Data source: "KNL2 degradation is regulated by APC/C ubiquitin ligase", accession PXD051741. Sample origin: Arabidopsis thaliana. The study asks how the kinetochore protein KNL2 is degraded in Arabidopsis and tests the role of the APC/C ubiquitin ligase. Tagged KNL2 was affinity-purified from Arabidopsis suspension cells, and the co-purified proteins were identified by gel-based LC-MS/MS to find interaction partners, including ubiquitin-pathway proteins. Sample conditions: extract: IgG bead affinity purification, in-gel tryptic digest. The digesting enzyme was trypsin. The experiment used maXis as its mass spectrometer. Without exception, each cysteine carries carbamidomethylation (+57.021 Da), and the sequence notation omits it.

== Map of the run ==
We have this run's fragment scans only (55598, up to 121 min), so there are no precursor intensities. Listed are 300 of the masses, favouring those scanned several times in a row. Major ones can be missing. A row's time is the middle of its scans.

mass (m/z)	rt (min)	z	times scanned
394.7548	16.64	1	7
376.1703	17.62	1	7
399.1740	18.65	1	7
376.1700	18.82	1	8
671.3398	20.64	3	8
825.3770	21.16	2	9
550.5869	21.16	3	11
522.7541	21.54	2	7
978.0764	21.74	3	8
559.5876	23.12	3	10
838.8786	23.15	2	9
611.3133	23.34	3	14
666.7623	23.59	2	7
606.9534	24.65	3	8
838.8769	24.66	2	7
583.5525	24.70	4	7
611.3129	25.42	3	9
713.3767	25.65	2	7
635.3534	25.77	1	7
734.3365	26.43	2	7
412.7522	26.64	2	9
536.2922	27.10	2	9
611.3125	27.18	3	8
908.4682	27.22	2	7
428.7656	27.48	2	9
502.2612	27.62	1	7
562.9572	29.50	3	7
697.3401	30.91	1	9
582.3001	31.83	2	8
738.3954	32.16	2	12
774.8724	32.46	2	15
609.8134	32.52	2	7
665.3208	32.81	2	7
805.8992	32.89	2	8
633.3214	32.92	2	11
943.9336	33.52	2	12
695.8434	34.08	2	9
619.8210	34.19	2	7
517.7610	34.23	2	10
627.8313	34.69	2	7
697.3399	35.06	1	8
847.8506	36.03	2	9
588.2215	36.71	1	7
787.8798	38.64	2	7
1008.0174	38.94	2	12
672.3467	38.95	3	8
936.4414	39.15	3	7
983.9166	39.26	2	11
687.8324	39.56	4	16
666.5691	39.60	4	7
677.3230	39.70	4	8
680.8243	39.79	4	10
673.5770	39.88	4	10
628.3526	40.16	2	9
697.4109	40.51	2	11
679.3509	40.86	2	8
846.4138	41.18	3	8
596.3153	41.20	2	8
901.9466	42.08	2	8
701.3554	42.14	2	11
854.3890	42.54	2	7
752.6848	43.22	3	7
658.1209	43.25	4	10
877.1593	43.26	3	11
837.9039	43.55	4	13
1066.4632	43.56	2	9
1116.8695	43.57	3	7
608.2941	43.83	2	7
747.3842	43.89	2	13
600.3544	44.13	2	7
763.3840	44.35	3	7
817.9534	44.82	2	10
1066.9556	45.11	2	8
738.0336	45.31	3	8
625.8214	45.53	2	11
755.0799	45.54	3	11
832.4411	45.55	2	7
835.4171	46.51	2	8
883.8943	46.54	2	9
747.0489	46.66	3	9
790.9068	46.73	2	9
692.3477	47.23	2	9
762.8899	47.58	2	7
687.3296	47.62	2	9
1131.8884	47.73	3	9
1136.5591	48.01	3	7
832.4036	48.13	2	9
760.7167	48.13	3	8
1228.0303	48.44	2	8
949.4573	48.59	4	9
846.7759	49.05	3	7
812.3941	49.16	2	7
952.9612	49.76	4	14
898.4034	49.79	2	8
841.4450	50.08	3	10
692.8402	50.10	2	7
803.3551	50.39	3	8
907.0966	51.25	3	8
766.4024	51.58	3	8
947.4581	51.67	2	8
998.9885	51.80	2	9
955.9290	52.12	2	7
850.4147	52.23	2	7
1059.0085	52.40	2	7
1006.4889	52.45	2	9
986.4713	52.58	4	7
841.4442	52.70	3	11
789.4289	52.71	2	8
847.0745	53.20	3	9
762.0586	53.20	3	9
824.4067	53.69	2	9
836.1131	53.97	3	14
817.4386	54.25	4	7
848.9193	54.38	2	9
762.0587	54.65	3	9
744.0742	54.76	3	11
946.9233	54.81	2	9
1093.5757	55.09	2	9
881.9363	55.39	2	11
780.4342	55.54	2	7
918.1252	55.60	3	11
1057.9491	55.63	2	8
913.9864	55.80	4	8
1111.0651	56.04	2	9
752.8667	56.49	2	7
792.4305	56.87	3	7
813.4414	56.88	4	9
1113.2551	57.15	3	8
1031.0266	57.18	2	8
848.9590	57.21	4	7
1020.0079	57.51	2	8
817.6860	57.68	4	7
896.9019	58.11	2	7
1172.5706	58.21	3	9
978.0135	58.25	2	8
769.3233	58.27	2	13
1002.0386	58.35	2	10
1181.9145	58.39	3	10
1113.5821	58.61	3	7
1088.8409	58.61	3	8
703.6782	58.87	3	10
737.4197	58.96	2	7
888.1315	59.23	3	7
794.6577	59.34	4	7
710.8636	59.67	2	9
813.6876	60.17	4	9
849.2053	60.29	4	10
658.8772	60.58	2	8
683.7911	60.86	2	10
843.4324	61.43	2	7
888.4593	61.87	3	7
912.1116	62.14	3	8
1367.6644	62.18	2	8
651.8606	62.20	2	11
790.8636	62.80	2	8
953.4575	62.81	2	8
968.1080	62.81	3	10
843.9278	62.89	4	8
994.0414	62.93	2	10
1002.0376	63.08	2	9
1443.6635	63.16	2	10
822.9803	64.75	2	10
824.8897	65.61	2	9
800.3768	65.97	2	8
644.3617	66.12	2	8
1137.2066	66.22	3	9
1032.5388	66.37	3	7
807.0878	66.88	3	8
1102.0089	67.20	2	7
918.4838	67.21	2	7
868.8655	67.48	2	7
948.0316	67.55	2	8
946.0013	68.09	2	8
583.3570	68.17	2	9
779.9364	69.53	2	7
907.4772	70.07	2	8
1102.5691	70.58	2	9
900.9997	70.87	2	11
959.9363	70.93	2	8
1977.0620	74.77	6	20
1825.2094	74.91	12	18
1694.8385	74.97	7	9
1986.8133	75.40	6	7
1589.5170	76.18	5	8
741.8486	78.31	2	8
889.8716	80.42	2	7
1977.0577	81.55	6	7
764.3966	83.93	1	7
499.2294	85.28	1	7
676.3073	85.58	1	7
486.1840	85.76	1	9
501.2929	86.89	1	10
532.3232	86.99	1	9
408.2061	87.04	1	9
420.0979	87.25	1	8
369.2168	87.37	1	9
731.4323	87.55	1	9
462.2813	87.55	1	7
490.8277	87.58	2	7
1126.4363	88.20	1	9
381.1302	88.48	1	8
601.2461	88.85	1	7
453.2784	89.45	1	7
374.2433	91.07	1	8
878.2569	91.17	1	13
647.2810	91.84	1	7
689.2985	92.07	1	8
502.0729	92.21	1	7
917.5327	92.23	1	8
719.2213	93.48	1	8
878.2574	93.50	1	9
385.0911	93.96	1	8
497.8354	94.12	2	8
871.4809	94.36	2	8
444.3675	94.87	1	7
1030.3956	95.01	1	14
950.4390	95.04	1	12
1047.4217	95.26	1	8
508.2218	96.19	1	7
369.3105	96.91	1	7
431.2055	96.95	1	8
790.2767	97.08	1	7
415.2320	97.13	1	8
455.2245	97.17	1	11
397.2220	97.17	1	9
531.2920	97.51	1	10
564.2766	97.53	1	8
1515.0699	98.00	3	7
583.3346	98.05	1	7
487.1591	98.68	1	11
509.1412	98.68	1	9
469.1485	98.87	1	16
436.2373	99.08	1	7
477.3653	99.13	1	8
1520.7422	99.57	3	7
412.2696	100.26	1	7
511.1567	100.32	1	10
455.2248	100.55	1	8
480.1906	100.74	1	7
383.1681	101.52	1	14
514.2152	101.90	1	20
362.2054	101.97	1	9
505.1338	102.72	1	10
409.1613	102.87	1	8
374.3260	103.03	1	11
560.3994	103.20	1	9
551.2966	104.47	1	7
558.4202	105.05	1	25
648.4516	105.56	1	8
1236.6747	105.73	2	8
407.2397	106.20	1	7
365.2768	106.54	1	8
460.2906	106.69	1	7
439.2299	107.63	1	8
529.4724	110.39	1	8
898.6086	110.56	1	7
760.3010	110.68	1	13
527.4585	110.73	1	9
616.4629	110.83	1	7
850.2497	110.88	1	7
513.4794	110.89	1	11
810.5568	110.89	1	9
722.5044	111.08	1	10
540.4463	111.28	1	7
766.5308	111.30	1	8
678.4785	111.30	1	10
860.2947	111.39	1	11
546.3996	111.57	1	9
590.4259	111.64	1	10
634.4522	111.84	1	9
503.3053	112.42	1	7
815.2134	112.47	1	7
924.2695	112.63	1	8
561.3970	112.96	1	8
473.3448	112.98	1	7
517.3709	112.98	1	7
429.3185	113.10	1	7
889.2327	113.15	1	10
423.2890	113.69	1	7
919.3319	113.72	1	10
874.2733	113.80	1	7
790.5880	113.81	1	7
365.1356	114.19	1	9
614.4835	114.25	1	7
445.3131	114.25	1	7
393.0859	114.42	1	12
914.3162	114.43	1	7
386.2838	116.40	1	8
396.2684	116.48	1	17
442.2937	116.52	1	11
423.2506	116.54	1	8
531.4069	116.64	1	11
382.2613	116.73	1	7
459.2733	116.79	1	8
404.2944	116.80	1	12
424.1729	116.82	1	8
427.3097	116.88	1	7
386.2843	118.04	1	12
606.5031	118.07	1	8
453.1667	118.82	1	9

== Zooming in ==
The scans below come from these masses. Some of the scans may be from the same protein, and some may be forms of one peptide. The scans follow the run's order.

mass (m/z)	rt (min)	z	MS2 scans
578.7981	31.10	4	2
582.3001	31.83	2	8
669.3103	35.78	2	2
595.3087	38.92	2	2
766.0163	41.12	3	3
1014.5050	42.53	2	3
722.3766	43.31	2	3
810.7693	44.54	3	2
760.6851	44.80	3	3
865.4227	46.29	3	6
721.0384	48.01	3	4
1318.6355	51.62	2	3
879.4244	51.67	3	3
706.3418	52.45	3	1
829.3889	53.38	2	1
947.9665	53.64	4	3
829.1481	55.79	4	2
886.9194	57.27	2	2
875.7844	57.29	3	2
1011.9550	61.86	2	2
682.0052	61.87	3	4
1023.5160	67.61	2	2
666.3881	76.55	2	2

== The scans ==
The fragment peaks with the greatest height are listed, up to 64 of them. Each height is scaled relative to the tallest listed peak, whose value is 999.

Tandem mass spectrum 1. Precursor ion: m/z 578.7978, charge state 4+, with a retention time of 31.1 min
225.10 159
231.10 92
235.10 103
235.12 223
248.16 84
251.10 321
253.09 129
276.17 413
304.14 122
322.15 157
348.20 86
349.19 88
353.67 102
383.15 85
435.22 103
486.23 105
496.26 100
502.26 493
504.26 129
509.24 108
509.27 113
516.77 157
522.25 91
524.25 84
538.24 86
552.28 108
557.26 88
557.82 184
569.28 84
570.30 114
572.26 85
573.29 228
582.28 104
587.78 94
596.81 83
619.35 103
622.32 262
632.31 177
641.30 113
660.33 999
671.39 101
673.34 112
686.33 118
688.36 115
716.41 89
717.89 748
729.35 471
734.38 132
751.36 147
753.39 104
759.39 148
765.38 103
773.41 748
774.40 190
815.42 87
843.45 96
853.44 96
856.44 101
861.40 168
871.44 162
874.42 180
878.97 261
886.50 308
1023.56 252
Identified fragments:
276.17  y2 +TR
502.26  y4 +PE
573.29  y5 +A
660.33  y6 +S
773.41  y7 +L
886.50  y8 +I
1023.56  y9 +H
878.97  y16²⁺
235.10  b2 +YA
538.24  b5-H2O
348.20  HPI internal
Best match: YASPHPILASHN[Deamidated]HILSAPETR - 80%

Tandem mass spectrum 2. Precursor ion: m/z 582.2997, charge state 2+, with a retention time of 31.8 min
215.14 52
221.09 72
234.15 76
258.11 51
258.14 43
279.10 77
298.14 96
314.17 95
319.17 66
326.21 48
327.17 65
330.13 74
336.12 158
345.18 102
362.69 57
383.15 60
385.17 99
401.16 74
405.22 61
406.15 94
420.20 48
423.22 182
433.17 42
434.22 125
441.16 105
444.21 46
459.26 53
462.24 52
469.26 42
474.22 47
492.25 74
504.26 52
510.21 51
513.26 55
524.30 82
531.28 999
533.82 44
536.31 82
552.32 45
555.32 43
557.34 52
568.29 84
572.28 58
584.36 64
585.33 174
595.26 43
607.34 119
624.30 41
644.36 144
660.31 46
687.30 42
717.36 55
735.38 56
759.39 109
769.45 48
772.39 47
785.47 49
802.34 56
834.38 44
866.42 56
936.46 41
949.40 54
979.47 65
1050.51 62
Identified fragments:
234.15  y2 +SK
434.22  y4 +AE
531.28  y5 +P
644.36  y6 +I
759.39  y7 +D
979.47  y9 +GY
1050.51  y10 +A
405.22  b4
345.18  y3-H2O
513.26  y5-H2O
314.17  y6-NH3²⁺
298.14  PAE internal
336.12  GYD internal
Best match: LAGYDIPAESK - 99%
Probable co-eluting peptide: VQEAEAIFEK [z=2] - y3 423.22, y4 536.31, y5 607.34, y8 936.46

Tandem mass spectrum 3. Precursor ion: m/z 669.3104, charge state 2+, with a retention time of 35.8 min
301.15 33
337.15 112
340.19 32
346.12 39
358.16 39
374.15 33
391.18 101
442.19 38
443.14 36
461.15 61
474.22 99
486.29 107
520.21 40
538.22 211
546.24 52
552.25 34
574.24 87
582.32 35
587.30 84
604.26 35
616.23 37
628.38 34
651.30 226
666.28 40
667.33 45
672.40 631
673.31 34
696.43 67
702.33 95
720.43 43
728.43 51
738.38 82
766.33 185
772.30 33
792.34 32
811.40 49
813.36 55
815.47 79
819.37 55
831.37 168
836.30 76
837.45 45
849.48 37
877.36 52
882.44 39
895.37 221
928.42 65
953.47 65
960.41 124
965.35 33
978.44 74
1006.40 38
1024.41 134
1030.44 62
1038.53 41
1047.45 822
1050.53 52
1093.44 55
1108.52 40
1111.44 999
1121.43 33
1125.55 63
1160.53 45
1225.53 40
Identified fragments: nothing assigned
Best match: not identified

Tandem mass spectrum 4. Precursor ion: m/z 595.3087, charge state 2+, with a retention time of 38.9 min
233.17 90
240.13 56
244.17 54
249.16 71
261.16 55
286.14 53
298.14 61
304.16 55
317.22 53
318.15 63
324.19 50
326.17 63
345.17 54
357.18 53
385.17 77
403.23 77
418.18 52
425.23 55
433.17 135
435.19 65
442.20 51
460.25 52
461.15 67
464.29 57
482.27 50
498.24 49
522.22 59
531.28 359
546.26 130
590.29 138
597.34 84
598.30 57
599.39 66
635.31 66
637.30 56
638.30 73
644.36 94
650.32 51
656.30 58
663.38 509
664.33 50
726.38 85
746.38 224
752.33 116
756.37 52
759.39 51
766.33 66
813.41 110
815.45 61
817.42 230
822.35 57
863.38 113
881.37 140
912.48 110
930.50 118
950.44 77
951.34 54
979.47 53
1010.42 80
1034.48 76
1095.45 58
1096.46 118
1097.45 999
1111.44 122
Identified fragments:
531.28  y5
644.36  y6 +I
759.39  y7 +D
979.47  y9 +GY
546.26  b5
345.17  y3-H2O
Best match: [Delta:H(2)C(2)]-LAGYDIPAESK - 40%

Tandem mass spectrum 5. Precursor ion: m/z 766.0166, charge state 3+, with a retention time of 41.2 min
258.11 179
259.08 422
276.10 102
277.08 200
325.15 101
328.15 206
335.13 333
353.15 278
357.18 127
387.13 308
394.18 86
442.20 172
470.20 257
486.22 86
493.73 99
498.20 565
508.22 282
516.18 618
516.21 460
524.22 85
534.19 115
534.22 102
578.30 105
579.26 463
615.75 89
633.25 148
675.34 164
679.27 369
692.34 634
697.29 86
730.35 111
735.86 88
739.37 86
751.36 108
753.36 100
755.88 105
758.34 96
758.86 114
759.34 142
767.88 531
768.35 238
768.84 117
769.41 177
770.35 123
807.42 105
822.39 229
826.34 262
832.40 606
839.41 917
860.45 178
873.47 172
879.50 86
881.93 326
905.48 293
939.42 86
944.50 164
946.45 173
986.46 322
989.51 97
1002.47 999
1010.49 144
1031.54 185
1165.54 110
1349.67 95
Identified fragments:
578.30  y5
905.48  y8 +VLD
1349.67  y12
675.34  y12²⁺
739.37  y13²⁺ +Q
767.88  y14²⁺ +G
832.40  y15²⁺ +E
881.93  y16²⁺ +V
946.45  y17²⁺ +E
1010.49  y18²⁺ +Q
277.08  b2 +EM[Oxidation]
534.19  b4 +QE
633.25  b5 +V
730.35  y13-H2O²⁺
259.08  b2-H2O
387.13  b3-H2O
516.18  b4-H2O
357.18  QEV internal
486.22  QEVE internal
Best match: EM[Oxidation]QEVEGQTDEVVLDHLHAT - 90%

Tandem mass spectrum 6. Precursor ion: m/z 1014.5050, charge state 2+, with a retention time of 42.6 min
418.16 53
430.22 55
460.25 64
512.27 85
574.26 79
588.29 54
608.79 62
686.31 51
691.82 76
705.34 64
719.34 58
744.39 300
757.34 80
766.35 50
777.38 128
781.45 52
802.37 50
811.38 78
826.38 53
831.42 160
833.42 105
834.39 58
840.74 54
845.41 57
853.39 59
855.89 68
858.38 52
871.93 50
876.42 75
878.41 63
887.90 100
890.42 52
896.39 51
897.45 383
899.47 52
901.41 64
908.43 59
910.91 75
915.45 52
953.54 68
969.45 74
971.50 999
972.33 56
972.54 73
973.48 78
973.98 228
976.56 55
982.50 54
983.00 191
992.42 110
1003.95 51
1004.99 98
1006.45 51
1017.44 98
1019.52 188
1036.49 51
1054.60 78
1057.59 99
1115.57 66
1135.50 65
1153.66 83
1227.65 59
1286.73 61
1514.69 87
Identified fragments:
460.25  y4
1115.57  y11
1514.69  y14 +HM[Oxidation]D
Best match: SSLLLHM[Oxidation]DGTSPIAEDIGR - 60%

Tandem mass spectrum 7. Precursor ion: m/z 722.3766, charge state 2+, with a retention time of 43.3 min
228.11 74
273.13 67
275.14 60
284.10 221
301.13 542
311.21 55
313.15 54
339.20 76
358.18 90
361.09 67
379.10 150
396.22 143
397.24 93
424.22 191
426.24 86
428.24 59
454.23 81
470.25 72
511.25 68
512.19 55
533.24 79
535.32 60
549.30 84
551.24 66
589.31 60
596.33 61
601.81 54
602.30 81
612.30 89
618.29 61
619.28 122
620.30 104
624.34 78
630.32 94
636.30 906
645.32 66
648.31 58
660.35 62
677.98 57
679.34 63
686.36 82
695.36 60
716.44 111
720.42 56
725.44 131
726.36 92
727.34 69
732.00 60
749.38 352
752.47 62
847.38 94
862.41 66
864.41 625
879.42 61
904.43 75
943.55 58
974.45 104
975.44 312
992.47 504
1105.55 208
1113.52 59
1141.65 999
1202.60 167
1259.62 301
Identified fragments:
424.22  y3 +YNK
636.30  y5 +PD
749.38  y6 +L
864.41  y7 +D
992.47  y8 +Q
1105.55  y9 +I
1202.60  y10 +P
601.81  y10²⁺
1259.62  y11 +G
630.32  y11²⁺
339.20  b4
618.29  y5-H2O
619.28  y5-NH3
847.38  y7-NH3
974.45  y8-H2O
975.44  y8-NH3
396.22  GPIQ internal
454.23  PIQD internal
Best match: AIGPIQDLPDYNK - 99%

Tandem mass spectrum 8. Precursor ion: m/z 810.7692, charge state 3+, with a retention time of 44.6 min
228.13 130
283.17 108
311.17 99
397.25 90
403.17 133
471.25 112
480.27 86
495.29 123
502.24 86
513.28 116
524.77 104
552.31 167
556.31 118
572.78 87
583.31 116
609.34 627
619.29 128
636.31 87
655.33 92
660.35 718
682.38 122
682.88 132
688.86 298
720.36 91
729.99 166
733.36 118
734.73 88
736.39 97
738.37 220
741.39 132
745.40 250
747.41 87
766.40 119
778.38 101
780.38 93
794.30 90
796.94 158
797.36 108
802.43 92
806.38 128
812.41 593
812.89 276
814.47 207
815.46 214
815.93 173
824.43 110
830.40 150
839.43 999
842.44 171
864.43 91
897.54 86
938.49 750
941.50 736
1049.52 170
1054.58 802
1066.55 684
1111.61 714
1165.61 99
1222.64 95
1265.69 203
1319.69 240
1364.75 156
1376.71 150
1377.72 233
Identified fragments:
397.25  y3 +LHK
609.34  y5 +PD
738.37  y6 +E
839.43  y7 +T
938.49  y8 +V
1066.55  y9 +Q
1165.61  y10 +V
583.31  y10²⁺
1222.64  y11 +G
1319.69  y12 +P
660.35  y12²⁺
1376.71  y13 +G
688.86  y13²⁺
745.40  y14²⁺ +L
513.28  b4
741.39  b6 +LD
842.44  b7 +T
941.50  b8 +V
471.25  b8²⁺
1054.58  b9 +L
1111.61  b10 +G
556.31  b10²⁺
1265.69  b12 +PG
1364.75  b13 +V
682.88  b13²⁺
720.36  y6-H2O
1049.52  y9-NH3
524.77  y9-H2O²⁺
736.39  y14-H2O²⁺
824.43  b7-H2O
228.13  VQ internal
311.17  GPGV internal
1377.72  y13 iso1
Best match: LRNELDTVLGPGVQVTEPDLHK - 50% / LRNEIDTVLGPGVQVTEPDLHK - 50%
The I/L forms fit the peaks equally well.

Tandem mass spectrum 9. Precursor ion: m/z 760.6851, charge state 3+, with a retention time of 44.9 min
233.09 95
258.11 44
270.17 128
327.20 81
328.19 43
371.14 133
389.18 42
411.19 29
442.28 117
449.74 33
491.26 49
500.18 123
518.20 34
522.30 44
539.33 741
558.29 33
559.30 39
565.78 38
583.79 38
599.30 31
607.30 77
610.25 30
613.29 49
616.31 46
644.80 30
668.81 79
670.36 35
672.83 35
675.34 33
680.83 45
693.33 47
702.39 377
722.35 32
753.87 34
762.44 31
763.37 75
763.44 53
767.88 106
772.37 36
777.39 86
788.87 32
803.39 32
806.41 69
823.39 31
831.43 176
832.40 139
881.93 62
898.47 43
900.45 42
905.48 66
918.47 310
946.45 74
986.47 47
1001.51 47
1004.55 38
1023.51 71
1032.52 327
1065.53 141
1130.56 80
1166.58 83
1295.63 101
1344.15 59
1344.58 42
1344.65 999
Relative to scan 5, this peptide measures about 15.99 Da lighter. Shared peaks include that scan's y8, y12²⁺, y14²⁺, y15²⁺, y16²⁺ and y17²⁺. Shifted by that mass: that scan's b4 to 518.20.
Identified fragments:
693.33  y6
806.41  y7 +L
905.48  y8 +V
1004.55  y9 +V
675.34  y12²⁺ +TDE
767.88  y14²⁺ +GQ
832.40  y15²⁺ +E
881.93  y16²⁺ +V
946.45  y17²⁺ +E
518.20  b4
558.29  y10-H2O²⁺
823.39  y15-H2O²⁺
371.14  b3-H2O
500.18  b4-H2O
233.09  a2
Best match: EMQEVEGQTDEVVLDHLHAT - 90%

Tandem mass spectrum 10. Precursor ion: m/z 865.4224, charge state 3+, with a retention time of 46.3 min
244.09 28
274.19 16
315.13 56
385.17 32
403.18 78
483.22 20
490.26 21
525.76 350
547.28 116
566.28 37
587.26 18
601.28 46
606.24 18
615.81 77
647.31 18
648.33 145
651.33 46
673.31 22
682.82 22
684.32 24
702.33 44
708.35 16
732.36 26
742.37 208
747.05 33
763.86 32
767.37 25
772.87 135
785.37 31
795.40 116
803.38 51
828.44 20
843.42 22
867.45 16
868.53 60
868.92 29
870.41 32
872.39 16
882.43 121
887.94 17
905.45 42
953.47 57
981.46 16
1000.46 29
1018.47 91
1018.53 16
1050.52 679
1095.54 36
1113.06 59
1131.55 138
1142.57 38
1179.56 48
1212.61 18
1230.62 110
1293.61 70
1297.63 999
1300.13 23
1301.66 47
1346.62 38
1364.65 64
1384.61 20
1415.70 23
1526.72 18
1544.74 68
Identified fragments:
274.19  y2 +VR
490.26  y4 +SE
547.28  y5 +G
648.33  y6 +T
795.40  y7 +F
882.43  y8 +S
953.47  y9 +A
1050.52  y10 +P
525.76  y10²⁺
1179.56  y11 +E
1293.61  y12 +N
647.31  y12²⁺
1364.65  y13 +A
682.82  y13²⁺
732.36  y14²⁺ +V
403.18  b4
601.28  b6 +PT
702.33  b7 +T
803.38  b8 +T
1018.47  b10 +SQ
1131.55  b11 +L
1230.62  b12 +V
1301.66  b13 +A
1415.70  b14 +N
1544.74  b15 +E
1346.62  y13-H2O
887.94  y17-NH3²⁺
385.17  b4-H2O
684.32  b7-H2O
785.37  b8-H2O
872.39  b9-H2O
1000.46  b10-H2O
1212.61  b12-H2O
1526.72  b15-H2O
1297.63  precursor²⁺
244.09  NE internal
315.13  ANE internal
Best match: LSSDPTTTSQLVANEPASFTGSEVR - 99%

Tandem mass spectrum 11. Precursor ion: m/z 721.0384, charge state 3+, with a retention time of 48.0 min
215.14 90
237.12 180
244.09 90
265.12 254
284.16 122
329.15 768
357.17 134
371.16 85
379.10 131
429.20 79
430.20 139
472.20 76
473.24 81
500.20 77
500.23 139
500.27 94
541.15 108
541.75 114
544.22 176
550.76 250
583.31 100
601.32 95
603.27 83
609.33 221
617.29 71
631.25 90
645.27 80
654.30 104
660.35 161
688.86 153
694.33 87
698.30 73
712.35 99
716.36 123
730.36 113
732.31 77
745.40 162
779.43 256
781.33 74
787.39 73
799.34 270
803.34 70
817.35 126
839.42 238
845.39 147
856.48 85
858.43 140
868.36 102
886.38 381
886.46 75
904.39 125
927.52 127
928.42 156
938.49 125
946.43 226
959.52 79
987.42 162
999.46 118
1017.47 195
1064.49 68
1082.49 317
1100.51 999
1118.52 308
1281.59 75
Identified fragments:
609.33  y5
839.42  y7 +TE
938.49  y8 +V
583.31  y10²⁺ +VQ
660.35  y12²⁺ +PG
688.86  y13²⁺ +G
745.40  y14²⁺ +L
959.52  y18²⁺
244.09  b2 +NE
357.17  b3 +L
472.20  b4 +D
654.30  b6-H2O
Best match: NELDTVLGPGVQVTEPDLHK - 50% / NEIDTVLGPGVQVTEPDLHK - 50%
The I/L forms fit the peaks equally well.

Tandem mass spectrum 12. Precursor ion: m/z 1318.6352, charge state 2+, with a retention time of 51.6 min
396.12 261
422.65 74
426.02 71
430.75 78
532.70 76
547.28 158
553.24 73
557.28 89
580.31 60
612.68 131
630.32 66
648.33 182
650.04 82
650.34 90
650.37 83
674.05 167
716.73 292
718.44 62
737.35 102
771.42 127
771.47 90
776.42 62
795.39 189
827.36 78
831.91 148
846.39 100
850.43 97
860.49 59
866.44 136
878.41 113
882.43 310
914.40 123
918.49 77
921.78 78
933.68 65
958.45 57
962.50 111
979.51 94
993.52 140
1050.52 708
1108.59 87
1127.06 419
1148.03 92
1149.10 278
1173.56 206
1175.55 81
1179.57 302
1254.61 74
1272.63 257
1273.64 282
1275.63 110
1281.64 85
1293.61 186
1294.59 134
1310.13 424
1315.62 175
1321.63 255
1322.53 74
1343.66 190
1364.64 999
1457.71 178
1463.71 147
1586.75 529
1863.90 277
Identified fragments: nothing assigned
Best match: unidentified

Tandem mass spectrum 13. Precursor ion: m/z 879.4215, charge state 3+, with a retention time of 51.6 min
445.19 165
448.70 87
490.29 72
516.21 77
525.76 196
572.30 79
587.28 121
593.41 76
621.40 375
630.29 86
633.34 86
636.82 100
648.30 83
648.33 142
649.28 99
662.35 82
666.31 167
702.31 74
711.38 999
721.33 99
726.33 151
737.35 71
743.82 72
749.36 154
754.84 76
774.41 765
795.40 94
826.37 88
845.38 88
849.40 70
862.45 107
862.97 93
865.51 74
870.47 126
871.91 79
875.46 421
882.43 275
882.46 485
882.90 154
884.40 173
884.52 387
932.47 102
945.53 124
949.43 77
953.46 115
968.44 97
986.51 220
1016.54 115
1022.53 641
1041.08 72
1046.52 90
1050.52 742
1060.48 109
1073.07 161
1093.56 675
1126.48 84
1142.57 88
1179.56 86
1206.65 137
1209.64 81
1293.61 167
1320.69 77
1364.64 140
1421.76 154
Identified fragments:
648.33  y6
795.40  y7 +F
882.43  y8 +S
953.46  y9 +A
1050.52  y10 +P
525.76  y10²⁺
1179.56  y11 +E
1293.61  y12 +N
1364.64  y13 +A
445.19  b4
845.38  b8
1060.48  b10 +SQ
726.33  b7-H2O
Best match: [Acetyl]-LSSDPTTTSQLVANEPASFTGSEVR - 35%

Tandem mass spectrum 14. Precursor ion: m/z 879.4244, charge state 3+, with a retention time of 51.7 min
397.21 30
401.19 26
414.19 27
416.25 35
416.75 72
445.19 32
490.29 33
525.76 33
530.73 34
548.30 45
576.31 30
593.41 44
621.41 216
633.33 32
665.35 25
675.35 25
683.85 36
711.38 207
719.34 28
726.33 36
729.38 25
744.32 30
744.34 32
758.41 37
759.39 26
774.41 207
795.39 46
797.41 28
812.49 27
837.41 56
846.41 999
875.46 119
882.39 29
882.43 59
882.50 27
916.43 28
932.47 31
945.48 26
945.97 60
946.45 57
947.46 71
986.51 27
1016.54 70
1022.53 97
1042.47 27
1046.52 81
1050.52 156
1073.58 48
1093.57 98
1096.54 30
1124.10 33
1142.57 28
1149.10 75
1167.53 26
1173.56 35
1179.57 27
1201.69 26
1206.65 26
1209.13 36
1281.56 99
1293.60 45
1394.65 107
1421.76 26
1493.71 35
Identified fragments:
795.39  y7
882.43  y8 +S
1050.52  y10 +PA
525.76  y10²⁺
1179.57  y11 +E
1293.60  y12 +N
1096.54  y21²⁺
445.19  b4
744.34  b7 +PTT
1173.56  b11
726.33  b7-H2O
1042.47  b10-H2O
Best match: [Acetyl]-LSSDPTTTSQLVANEPASFTGSEVR - 40%

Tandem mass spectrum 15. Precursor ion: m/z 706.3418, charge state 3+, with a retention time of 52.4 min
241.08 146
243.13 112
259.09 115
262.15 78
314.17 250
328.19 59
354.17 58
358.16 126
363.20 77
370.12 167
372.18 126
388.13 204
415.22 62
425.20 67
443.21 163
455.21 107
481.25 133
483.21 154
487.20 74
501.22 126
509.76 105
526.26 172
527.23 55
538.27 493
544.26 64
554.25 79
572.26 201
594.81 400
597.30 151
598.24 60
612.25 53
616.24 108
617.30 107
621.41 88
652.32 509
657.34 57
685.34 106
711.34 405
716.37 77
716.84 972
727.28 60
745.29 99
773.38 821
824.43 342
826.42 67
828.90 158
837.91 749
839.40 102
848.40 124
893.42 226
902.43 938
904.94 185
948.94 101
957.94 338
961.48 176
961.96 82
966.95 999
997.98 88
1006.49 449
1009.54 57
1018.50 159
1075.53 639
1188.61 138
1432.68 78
Identified fragments:
262.15  y2 +SR
363.20  y3 +T
526.26  y4 +Y
597.30  y5 +A
711.34  y6 +N
824.43  y7 +L
961.48  y8 +H
481.25  y8²⁺
1018.50  y9 +G
509.76  y9²⁺
1075.53  y10 +G
538.27  y10²⁺
1188.61  y11 +I
594.81  y11²⁺
652.32  y12²⁺ +D
1432.68  y13 +E
716.84  y13²⁺
773.38  y14²⁺ +I
837.91  y15²⁺ +E
902.43  y16²⁺ +E
966.95  y17²⁺ +E
314.17  b3 +ALE
443.21  b4 +E
572.26  b5 +E
685.34  b6 +I
828.90  y15-H2O²⁺
893.42  y16-H2O²⁺
957.94  y17-H2O²⁺
425.20  b4-H2O
554.25  b5-H2O
415.22  a4
544.26  a5
657.34  a6
241.08  EE-H2O internal
243.13  LE internal
259.09  EE internal
354.17  LEE-H2O internal
358.16  IED internal
370.12  EEE-H2O internal
372.18  LEE internal
388.13  EEE internal
487.20  EIED internal
501.22  LEEE internal
Best match: ALEEEIEDIGGHLNAYTSR - 99%

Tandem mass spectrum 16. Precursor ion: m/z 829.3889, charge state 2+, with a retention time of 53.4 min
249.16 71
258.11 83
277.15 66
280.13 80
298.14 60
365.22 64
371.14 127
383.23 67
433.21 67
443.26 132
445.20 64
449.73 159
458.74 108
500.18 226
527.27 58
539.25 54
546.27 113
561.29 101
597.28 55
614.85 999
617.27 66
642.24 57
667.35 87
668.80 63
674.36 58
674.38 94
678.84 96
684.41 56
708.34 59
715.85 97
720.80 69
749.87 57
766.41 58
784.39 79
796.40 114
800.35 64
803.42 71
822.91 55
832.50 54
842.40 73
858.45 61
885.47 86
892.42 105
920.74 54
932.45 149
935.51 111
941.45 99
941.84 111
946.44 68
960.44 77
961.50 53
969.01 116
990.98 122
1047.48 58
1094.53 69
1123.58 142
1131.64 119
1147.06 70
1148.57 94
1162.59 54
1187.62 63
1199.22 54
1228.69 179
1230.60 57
Identified fragments:
561.29  y5
674.38  y6 +I
803.42  y7 +E
1162.59  y10 +EMV
678.84  y12²⁺ +PP
885.47  y8-NH3
Best match: DEGPPEMVEISDAIR - 90%

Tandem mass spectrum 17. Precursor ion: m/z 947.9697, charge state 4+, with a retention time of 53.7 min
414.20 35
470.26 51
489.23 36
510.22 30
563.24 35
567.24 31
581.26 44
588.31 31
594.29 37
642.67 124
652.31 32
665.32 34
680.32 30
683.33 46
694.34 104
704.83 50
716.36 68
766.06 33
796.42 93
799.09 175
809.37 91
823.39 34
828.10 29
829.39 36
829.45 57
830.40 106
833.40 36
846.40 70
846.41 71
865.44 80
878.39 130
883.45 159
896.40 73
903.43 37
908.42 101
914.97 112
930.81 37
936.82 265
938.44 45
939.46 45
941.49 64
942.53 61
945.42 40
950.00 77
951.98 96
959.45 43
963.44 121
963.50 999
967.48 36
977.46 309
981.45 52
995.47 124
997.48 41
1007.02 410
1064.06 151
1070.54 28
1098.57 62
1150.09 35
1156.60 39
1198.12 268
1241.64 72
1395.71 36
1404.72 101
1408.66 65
Identified fragments:
1156.60  y10
914.97  y16²⁺
963.50  y17²⁺ +P
642.67  y17³⁺
1007.02  y18²⁺ +S
1198.12  y22²⁺
799.09  y22³⁺
1241.64  y23²⁺ +S
828.10  y23³⁺
1404.72  y27²⁺
936.82  y27³⁺
1098.57  y32³⁺
567.24  b6
680.32  b7 +I
981.45  b10 +DSV
1395.71  y27-H2O²⁺
963.44  b10-H2O
414.20  PASAS internal
470.26  PTALS internal
Best match: SSSFSAIDSVPASASPTALSPPPPHLMPYDHAAEIIK - 90%

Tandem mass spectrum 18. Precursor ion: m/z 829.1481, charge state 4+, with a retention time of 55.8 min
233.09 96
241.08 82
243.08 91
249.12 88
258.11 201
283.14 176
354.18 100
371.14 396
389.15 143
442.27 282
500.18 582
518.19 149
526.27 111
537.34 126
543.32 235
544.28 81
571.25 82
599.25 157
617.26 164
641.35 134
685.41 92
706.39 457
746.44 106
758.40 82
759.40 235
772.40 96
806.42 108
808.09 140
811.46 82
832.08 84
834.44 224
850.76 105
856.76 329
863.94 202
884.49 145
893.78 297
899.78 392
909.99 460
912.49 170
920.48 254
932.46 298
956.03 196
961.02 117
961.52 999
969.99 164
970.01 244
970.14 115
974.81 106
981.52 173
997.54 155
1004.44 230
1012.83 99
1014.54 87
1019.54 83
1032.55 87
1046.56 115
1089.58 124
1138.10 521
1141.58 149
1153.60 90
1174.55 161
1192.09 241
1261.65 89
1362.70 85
Identified fragments:
442.27  y4
543.32  y5 +T
706.39  y6 +Y
834.44  y7 +Q
981.52  y8 +F
1153.60  y10 +TA
806.42  y14²⁺
863.94  y15²⁺ +D
920.48  y16²⁺ +L
970.01  y17²⁺ +V
1019.54  y18²⁺ +V
1141.58  y20²⁺ +DE
1192.09  y21²⁺ +T
856.76  y23³⁺ +GQ
899.78  y24³⁺ +E
389.15  b3 +EMQ
518.19  b4 +E
617.26  b5 +V
961.02  y17-H2O²⁺
243.08  b2-H2O
371.14  b3-H2O
500.18  b4-H2O
599.25  b5-H2O
233.09  a2
258.11  QE internal
Best match: EMQEVEGQTDEVVLDHLHATAFQYTPLGR - 99%

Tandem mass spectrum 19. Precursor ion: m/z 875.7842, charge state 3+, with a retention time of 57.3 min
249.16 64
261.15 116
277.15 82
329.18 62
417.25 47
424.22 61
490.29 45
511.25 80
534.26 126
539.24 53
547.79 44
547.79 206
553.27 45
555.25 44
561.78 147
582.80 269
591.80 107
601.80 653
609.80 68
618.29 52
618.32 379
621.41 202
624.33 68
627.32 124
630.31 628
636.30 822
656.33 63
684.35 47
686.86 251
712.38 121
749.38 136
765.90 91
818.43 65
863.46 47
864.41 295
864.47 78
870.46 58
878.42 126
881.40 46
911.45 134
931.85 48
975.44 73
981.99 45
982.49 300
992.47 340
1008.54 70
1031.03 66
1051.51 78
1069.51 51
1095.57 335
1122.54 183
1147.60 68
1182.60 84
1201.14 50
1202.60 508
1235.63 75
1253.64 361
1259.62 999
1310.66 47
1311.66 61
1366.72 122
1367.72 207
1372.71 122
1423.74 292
Compared with scan 7, the neutral mass is about 1181.59 Da heavier. Shared peaks include that scan's y5, y6, y7, y8, y10, y10²⁺, y11 and y11²⁺.
Identified fragments:
424.22  y3 +YNK
539.24  y4 +D
636.30  y5 +P
749.38  y6 +L
864.41  y7 +D
992.47  y8 +Q
1202.60  y10 +PI
601.80  y10²⁺
1259.62  y11 +G
630.31  y11²⁺
1372.71  y12 +I
686.86  y12²⁺
765.90  y14²⁺ +SA
277.15  b2 +YI
555.25  b4 +YD
911.45  b7 +KDI
982.49  b8 +A
1095.57  b9 +I
1182.60  b10 +S
591.80  b10²⁺
1253.64  b11 +A
627.32  b11²⁺
1366.72  b12 +I
1423.74  b13 +G
712.38  b13²⁺
618.29  y5-H2O
975.44  y8-NH3
582.80  b10-H2O²⁺
1235.63  b11-H2O
618.32  b11-H2O²⁺
249.16  a2
329.18  SAIG internal
Best match: YIYDKDIAISAIGPIQDLPDYNK - 99%

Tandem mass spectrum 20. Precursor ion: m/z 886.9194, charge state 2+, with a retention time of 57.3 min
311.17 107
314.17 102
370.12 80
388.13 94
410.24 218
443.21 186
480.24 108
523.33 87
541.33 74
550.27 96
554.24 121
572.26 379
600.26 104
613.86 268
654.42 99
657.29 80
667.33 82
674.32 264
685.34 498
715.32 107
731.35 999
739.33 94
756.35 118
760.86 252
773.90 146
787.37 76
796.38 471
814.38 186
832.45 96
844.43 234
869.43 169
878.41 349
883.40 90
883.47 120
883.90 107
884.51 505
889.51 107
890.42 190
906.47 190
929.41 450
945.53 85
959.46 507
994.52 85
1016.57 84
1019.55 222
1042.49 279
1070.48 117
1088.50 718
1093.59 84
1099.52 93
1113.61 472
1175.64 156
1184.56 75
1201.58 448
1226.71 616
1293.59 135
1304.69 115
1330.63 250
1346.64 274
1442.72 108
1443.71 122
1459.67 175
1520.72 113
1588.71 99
Compared with scan 15, the neutral mass is about 344.18 Da lighter. Shared peaks include that scan's b3, b4, b5 and b6. Shifted by that mass: that scan's y7 to 480.24 (y4 here), y9 to 674.32 (y6 here), y10 to 731.35 (y7 here), y11 to 844.43 (y8 here), y13 to 1088.50 (y10 here).
Identified fragments:
480.24  y4
674.32  y6 +GH
731.35  y7 +G
844.43  y8 +I
959.46  y9 +D
1088.50  y10 +E
1201.58  y11 +I
1330.63  y12 +E
1459.67  y13 +E
1588.71  y14 +E
314.17  b3 +ALE
443.21  b4 +E
572.26  b5 +E
685.34  b6 +I
814.38  b7 +E
929.41  b8 +D
1042.49  b9 +I
1099.52  b10 +G
1293.59  b12 +GH
1520.72  b14 +LN
760.86  b14²⁺
796.38  b15²⁺ +A
1070.48  y10-H2O
1184.56  y11-NH3
554.24  b5-H2O
667.33  b6-H2O
787.37  b15-H2O²⁺
878.41  precursor-NH3²⁺
370.12  EEE-H2O internal
388.13  EEE internal
Best match: ALEEEIEDIGGHLNAY - 99%

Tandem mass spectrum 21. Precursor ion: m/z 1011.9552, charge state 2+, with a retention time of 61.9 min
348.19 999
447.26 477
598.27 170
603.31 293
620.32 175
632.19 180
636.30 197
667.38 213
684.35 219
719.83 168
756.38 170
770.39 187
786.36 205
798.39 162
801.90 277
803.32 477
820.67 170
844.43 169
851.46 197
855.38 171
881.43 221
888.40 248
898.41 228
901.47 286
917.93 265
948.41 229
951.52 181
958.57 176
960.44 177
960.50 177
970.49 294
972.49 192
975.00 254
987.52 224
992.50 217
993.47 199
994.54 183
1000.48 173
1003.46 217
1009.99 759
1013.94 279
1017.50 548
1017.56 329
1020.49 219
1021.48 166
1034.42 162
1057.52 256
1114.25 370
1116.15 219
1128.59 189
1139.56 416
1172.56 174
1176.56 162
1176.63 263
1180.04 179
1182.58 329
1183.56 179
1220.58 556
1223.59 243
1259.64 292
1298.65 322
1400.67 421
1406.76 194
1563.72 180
Identified fragments:
786.36  y6
970.49  y8 +AI
1220.58  y10 +SY
1563.72  y13 +DDL
803.32  b7
Best match: ADCLDDLSYAIM[Oxidation]YEVTK - 90%

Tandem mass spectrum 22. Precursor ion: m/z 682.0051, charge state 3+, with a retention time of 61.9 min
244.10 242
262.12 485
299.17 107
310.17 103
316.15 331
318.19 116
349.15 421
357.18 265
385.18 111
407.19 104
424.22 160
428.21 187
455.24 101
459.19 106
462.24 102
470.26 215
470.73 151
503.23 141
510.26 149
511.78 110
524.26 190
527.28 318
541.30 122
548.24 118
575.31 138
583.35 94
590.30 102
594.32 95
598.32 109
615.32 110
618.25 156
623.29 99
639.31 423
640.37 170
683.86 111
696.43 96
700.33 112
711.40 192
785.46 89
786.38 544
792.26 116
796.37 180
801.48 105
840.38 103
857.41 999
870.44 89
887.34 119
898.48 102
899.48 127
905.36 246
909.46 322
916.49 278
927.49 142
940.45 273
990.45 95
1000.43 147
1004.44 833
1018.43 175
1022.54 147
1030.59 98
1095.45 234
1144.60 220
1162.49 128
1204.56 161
Identified fragments:
310.17  y2 +YK
424.22  y3 +N
639.31  y5 +NT
786.38  y6 +F
857.41  y7 +A
1004.44  y8 +M[Oxidation]
1204.56  y10 +SI
527.28  b5
640.37  b6 +I
711.40  b7 +A
927.49  b9 +ES
407.19  y3-NH3
385.18  y6-NH3²⁺
840.38  y7-NH3
940.45  y8-CH4SO
510.26  b5-NH3
909.46  b9-H2O
1022.54  b10-H2O
899.48  a9
299.17  AIN internal
357.18  INE internal
428.21  AINE internal
470.26  INEI internal
Best match: VAINEIAESIM[Oxidation]AFNTNYK - 99%

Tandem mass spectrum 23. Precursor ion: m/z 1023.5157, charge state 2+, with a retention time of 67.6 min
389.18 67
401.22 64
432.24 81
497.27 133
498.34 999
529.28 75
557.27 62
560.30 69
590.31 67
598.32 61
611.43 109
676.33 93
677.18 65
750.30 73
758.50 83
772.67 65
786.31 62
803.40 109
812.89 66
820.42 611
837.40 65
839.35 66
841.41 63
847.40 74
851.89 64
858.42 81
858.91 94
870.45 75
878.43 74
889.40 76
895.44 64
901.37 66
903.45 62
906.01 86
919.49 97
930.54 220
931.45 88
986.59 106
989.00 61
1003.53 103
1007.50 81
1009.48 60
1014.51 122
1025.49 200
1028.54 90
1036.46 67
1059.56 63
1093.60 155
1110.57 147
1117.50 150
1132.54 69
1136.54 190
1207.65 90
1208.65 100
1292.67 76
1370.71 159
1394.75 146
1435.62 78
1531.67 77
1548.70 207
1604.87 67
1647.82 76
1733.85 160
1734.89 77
Identified fragments:
498.34  y4
611.43  y5 +I
758.50  y6 +F
930.54  y8 +GD
1093.60  y9 +Y
1207.65  y10 +N
1370.71  y11 +Y
1733.85  y14 +SFE
931.45  y15²⁺ +Q
676.33  b6
1435.62  b12
1548.70  b13 +I
858.42  y14-H2O²⁺
858.91  y14-NH3²⁺
529.28  b5-H2O
1531.67  b13-NH3
1014.51  precursor-H2O²⁺
1208.65  y10 iso1
Best match: LAQSFEYNYGDFIPILR - 99%

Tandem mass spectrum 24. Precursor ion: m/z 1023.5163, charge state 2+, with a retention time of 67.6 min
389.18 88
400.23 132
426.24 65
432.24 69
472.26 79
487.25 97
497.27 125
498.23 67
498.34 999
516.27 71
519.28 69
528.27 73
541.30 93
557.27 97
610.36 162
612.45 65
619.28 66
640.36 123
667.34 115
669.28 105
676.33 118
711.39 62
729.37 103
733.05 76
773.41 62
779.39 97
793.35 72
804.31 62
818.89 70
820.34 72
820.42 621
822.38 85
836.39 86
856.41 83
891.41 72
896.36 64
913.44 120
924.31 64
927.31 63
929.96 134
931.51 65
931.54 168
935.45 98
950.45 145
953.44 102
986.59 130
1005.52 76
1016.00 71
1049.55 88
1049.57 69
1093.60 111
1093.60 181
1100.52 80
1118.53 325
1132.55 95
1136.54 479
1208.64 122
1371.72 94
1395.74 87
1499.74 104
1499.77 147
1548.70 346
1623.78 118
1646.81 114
Same precursor as scan 23 and at about the same time. Recurring here: scan 23's b6, b13, y4 and y9.
Identified fragments:
498.34  y4
1093.60  y9
1499.74  y12 +EYN
1646.81  y13 +F
676.33  b6
953.44  b8 +YN
1548.70  b13
Best match: LAQSFEYNYGDFIPILR - 65%

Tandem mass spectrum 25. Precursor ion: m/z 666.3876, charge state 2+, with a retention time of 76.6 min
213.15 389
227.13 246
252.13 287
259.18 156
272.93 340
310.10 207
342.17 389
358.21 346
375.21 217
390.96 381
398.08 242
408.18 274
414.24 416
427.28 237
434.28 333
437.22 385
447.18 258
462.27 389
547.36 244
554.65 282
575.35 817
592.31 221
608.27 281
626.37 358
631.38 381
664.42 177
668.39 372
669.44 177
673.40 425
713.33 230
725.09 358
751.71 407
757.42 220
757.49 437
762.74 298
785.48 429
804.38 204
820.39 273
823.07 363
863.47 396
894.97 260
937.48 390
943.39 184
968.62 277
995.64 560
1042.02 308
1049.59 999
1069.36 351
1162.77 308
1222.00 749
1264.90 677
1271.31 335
Identified fragments:
757.42  y7
462.27  b5
575.35  b6 +I
785.48  b8 +PI
995.64  b10 +PI
434.28  a5
547.36  a6
757.49  a8
Best match: LPPGPIPIPIFGN - 70%

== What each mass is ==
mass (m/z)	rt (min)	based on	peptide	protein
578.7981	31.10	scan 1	YASPHPILASHN[Deamidated]HILSAPETR (uncertain)	MPPbeta, if the peptide is right
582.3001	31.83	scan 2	LAGYDIPAESK	CYP73A5
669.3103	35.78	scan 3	not assigned	-
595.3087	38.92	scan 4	[Delta:H(2)C(2)]-LAGYDIPAESK (only a guess)	CYP73A5, if the peptide is right
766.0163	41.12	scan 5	EM[Oxidation]QEVEGQTDEVVLDHLHAT	MPPbeta
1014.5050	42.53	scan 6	SSLLLHM[Oxidation]DGTSPIAEDIGR (uncertain)	MPPbeta, if the peptide is right
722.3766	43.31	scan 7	AIGPIQDLPDYNK	MPPbeta
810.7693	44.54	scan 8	LRNELDTVLGPGVQVTEPDLHK (I or L uncertain)	CYP73A5
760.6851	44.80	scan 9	EMQEVEGQTDEVVLDHLHAT	MPPbeta
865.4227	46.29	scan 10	LSSDPTTTSQLVANEPASFTGSEVR	MPPbeta
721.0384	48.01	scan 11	NELDTVLGPGVQVTEPDLHK (I or L uncertain)	CYP73A5
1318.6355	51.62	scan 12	not assigned	-
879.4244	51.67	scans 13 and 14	[Acetyl]-LSSDPTTTSQLVANEPASFTGSEVR (only a guess)	MPPbeta, if the peptide is right
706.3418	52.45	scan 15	ALEEEIEDIGGHLNAYTSR	MPPbeta
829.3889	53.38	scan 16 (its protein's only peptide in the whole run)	DEGPPEMVEISDAIR	AVPL1 (rests on one peptide)
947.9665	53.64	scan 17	SSSFSAIDSVPASASPTALSPPPPHLMPYDHAAEIIK	MPPbeta
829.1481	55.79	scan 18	EMQEVEGQTDEVVLDHLHATAFQYTPLGR	MPPbeta
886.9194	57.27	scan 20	ALEEEIEDIGGHLNAY	MPPbeta
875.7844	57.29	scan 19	YIYDKDIAISAIGPIQDLPDYNK	MPPbeta
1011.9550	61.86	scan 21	ADCLDDLSYAIM[Oxidation]YEVTK	MPPbeta
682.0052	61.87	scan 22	VAINEIAESIM[Oxidation]AFNTNYK	MPPbeta
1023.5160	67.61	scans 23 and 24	LAQSFEYNYGDFIPILR	CYP73A5
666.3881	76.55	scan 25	LPPGPIPIPIFGN (uncertain)	CYP73A5, if the peptide is right

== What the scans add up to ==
- Scans 2, 8, 11 and 23: 4 peptides of Trans-cinnamate 4-monooxygenase (CYP73A5, P92994). These scans cover residues 216-232, 332-353 and 385-395 of its 505 residues. Scans 4, 24 and 25 may belong here too.
- Scans 5, 7, 9, 10, 15, 17, 18, 19, 20, 21 and 22: 10 peptides of Probable mitochondrial-processing peptidase subunit beta, mitochondrial (MPPbeta, Q42290). These scans cover residues 26-62, 158-176, 221-249, 303-327, 383-400, 413-429 and 499-521 of its 531 residues. Scans 1, 6, 13 and 14 may belong here too.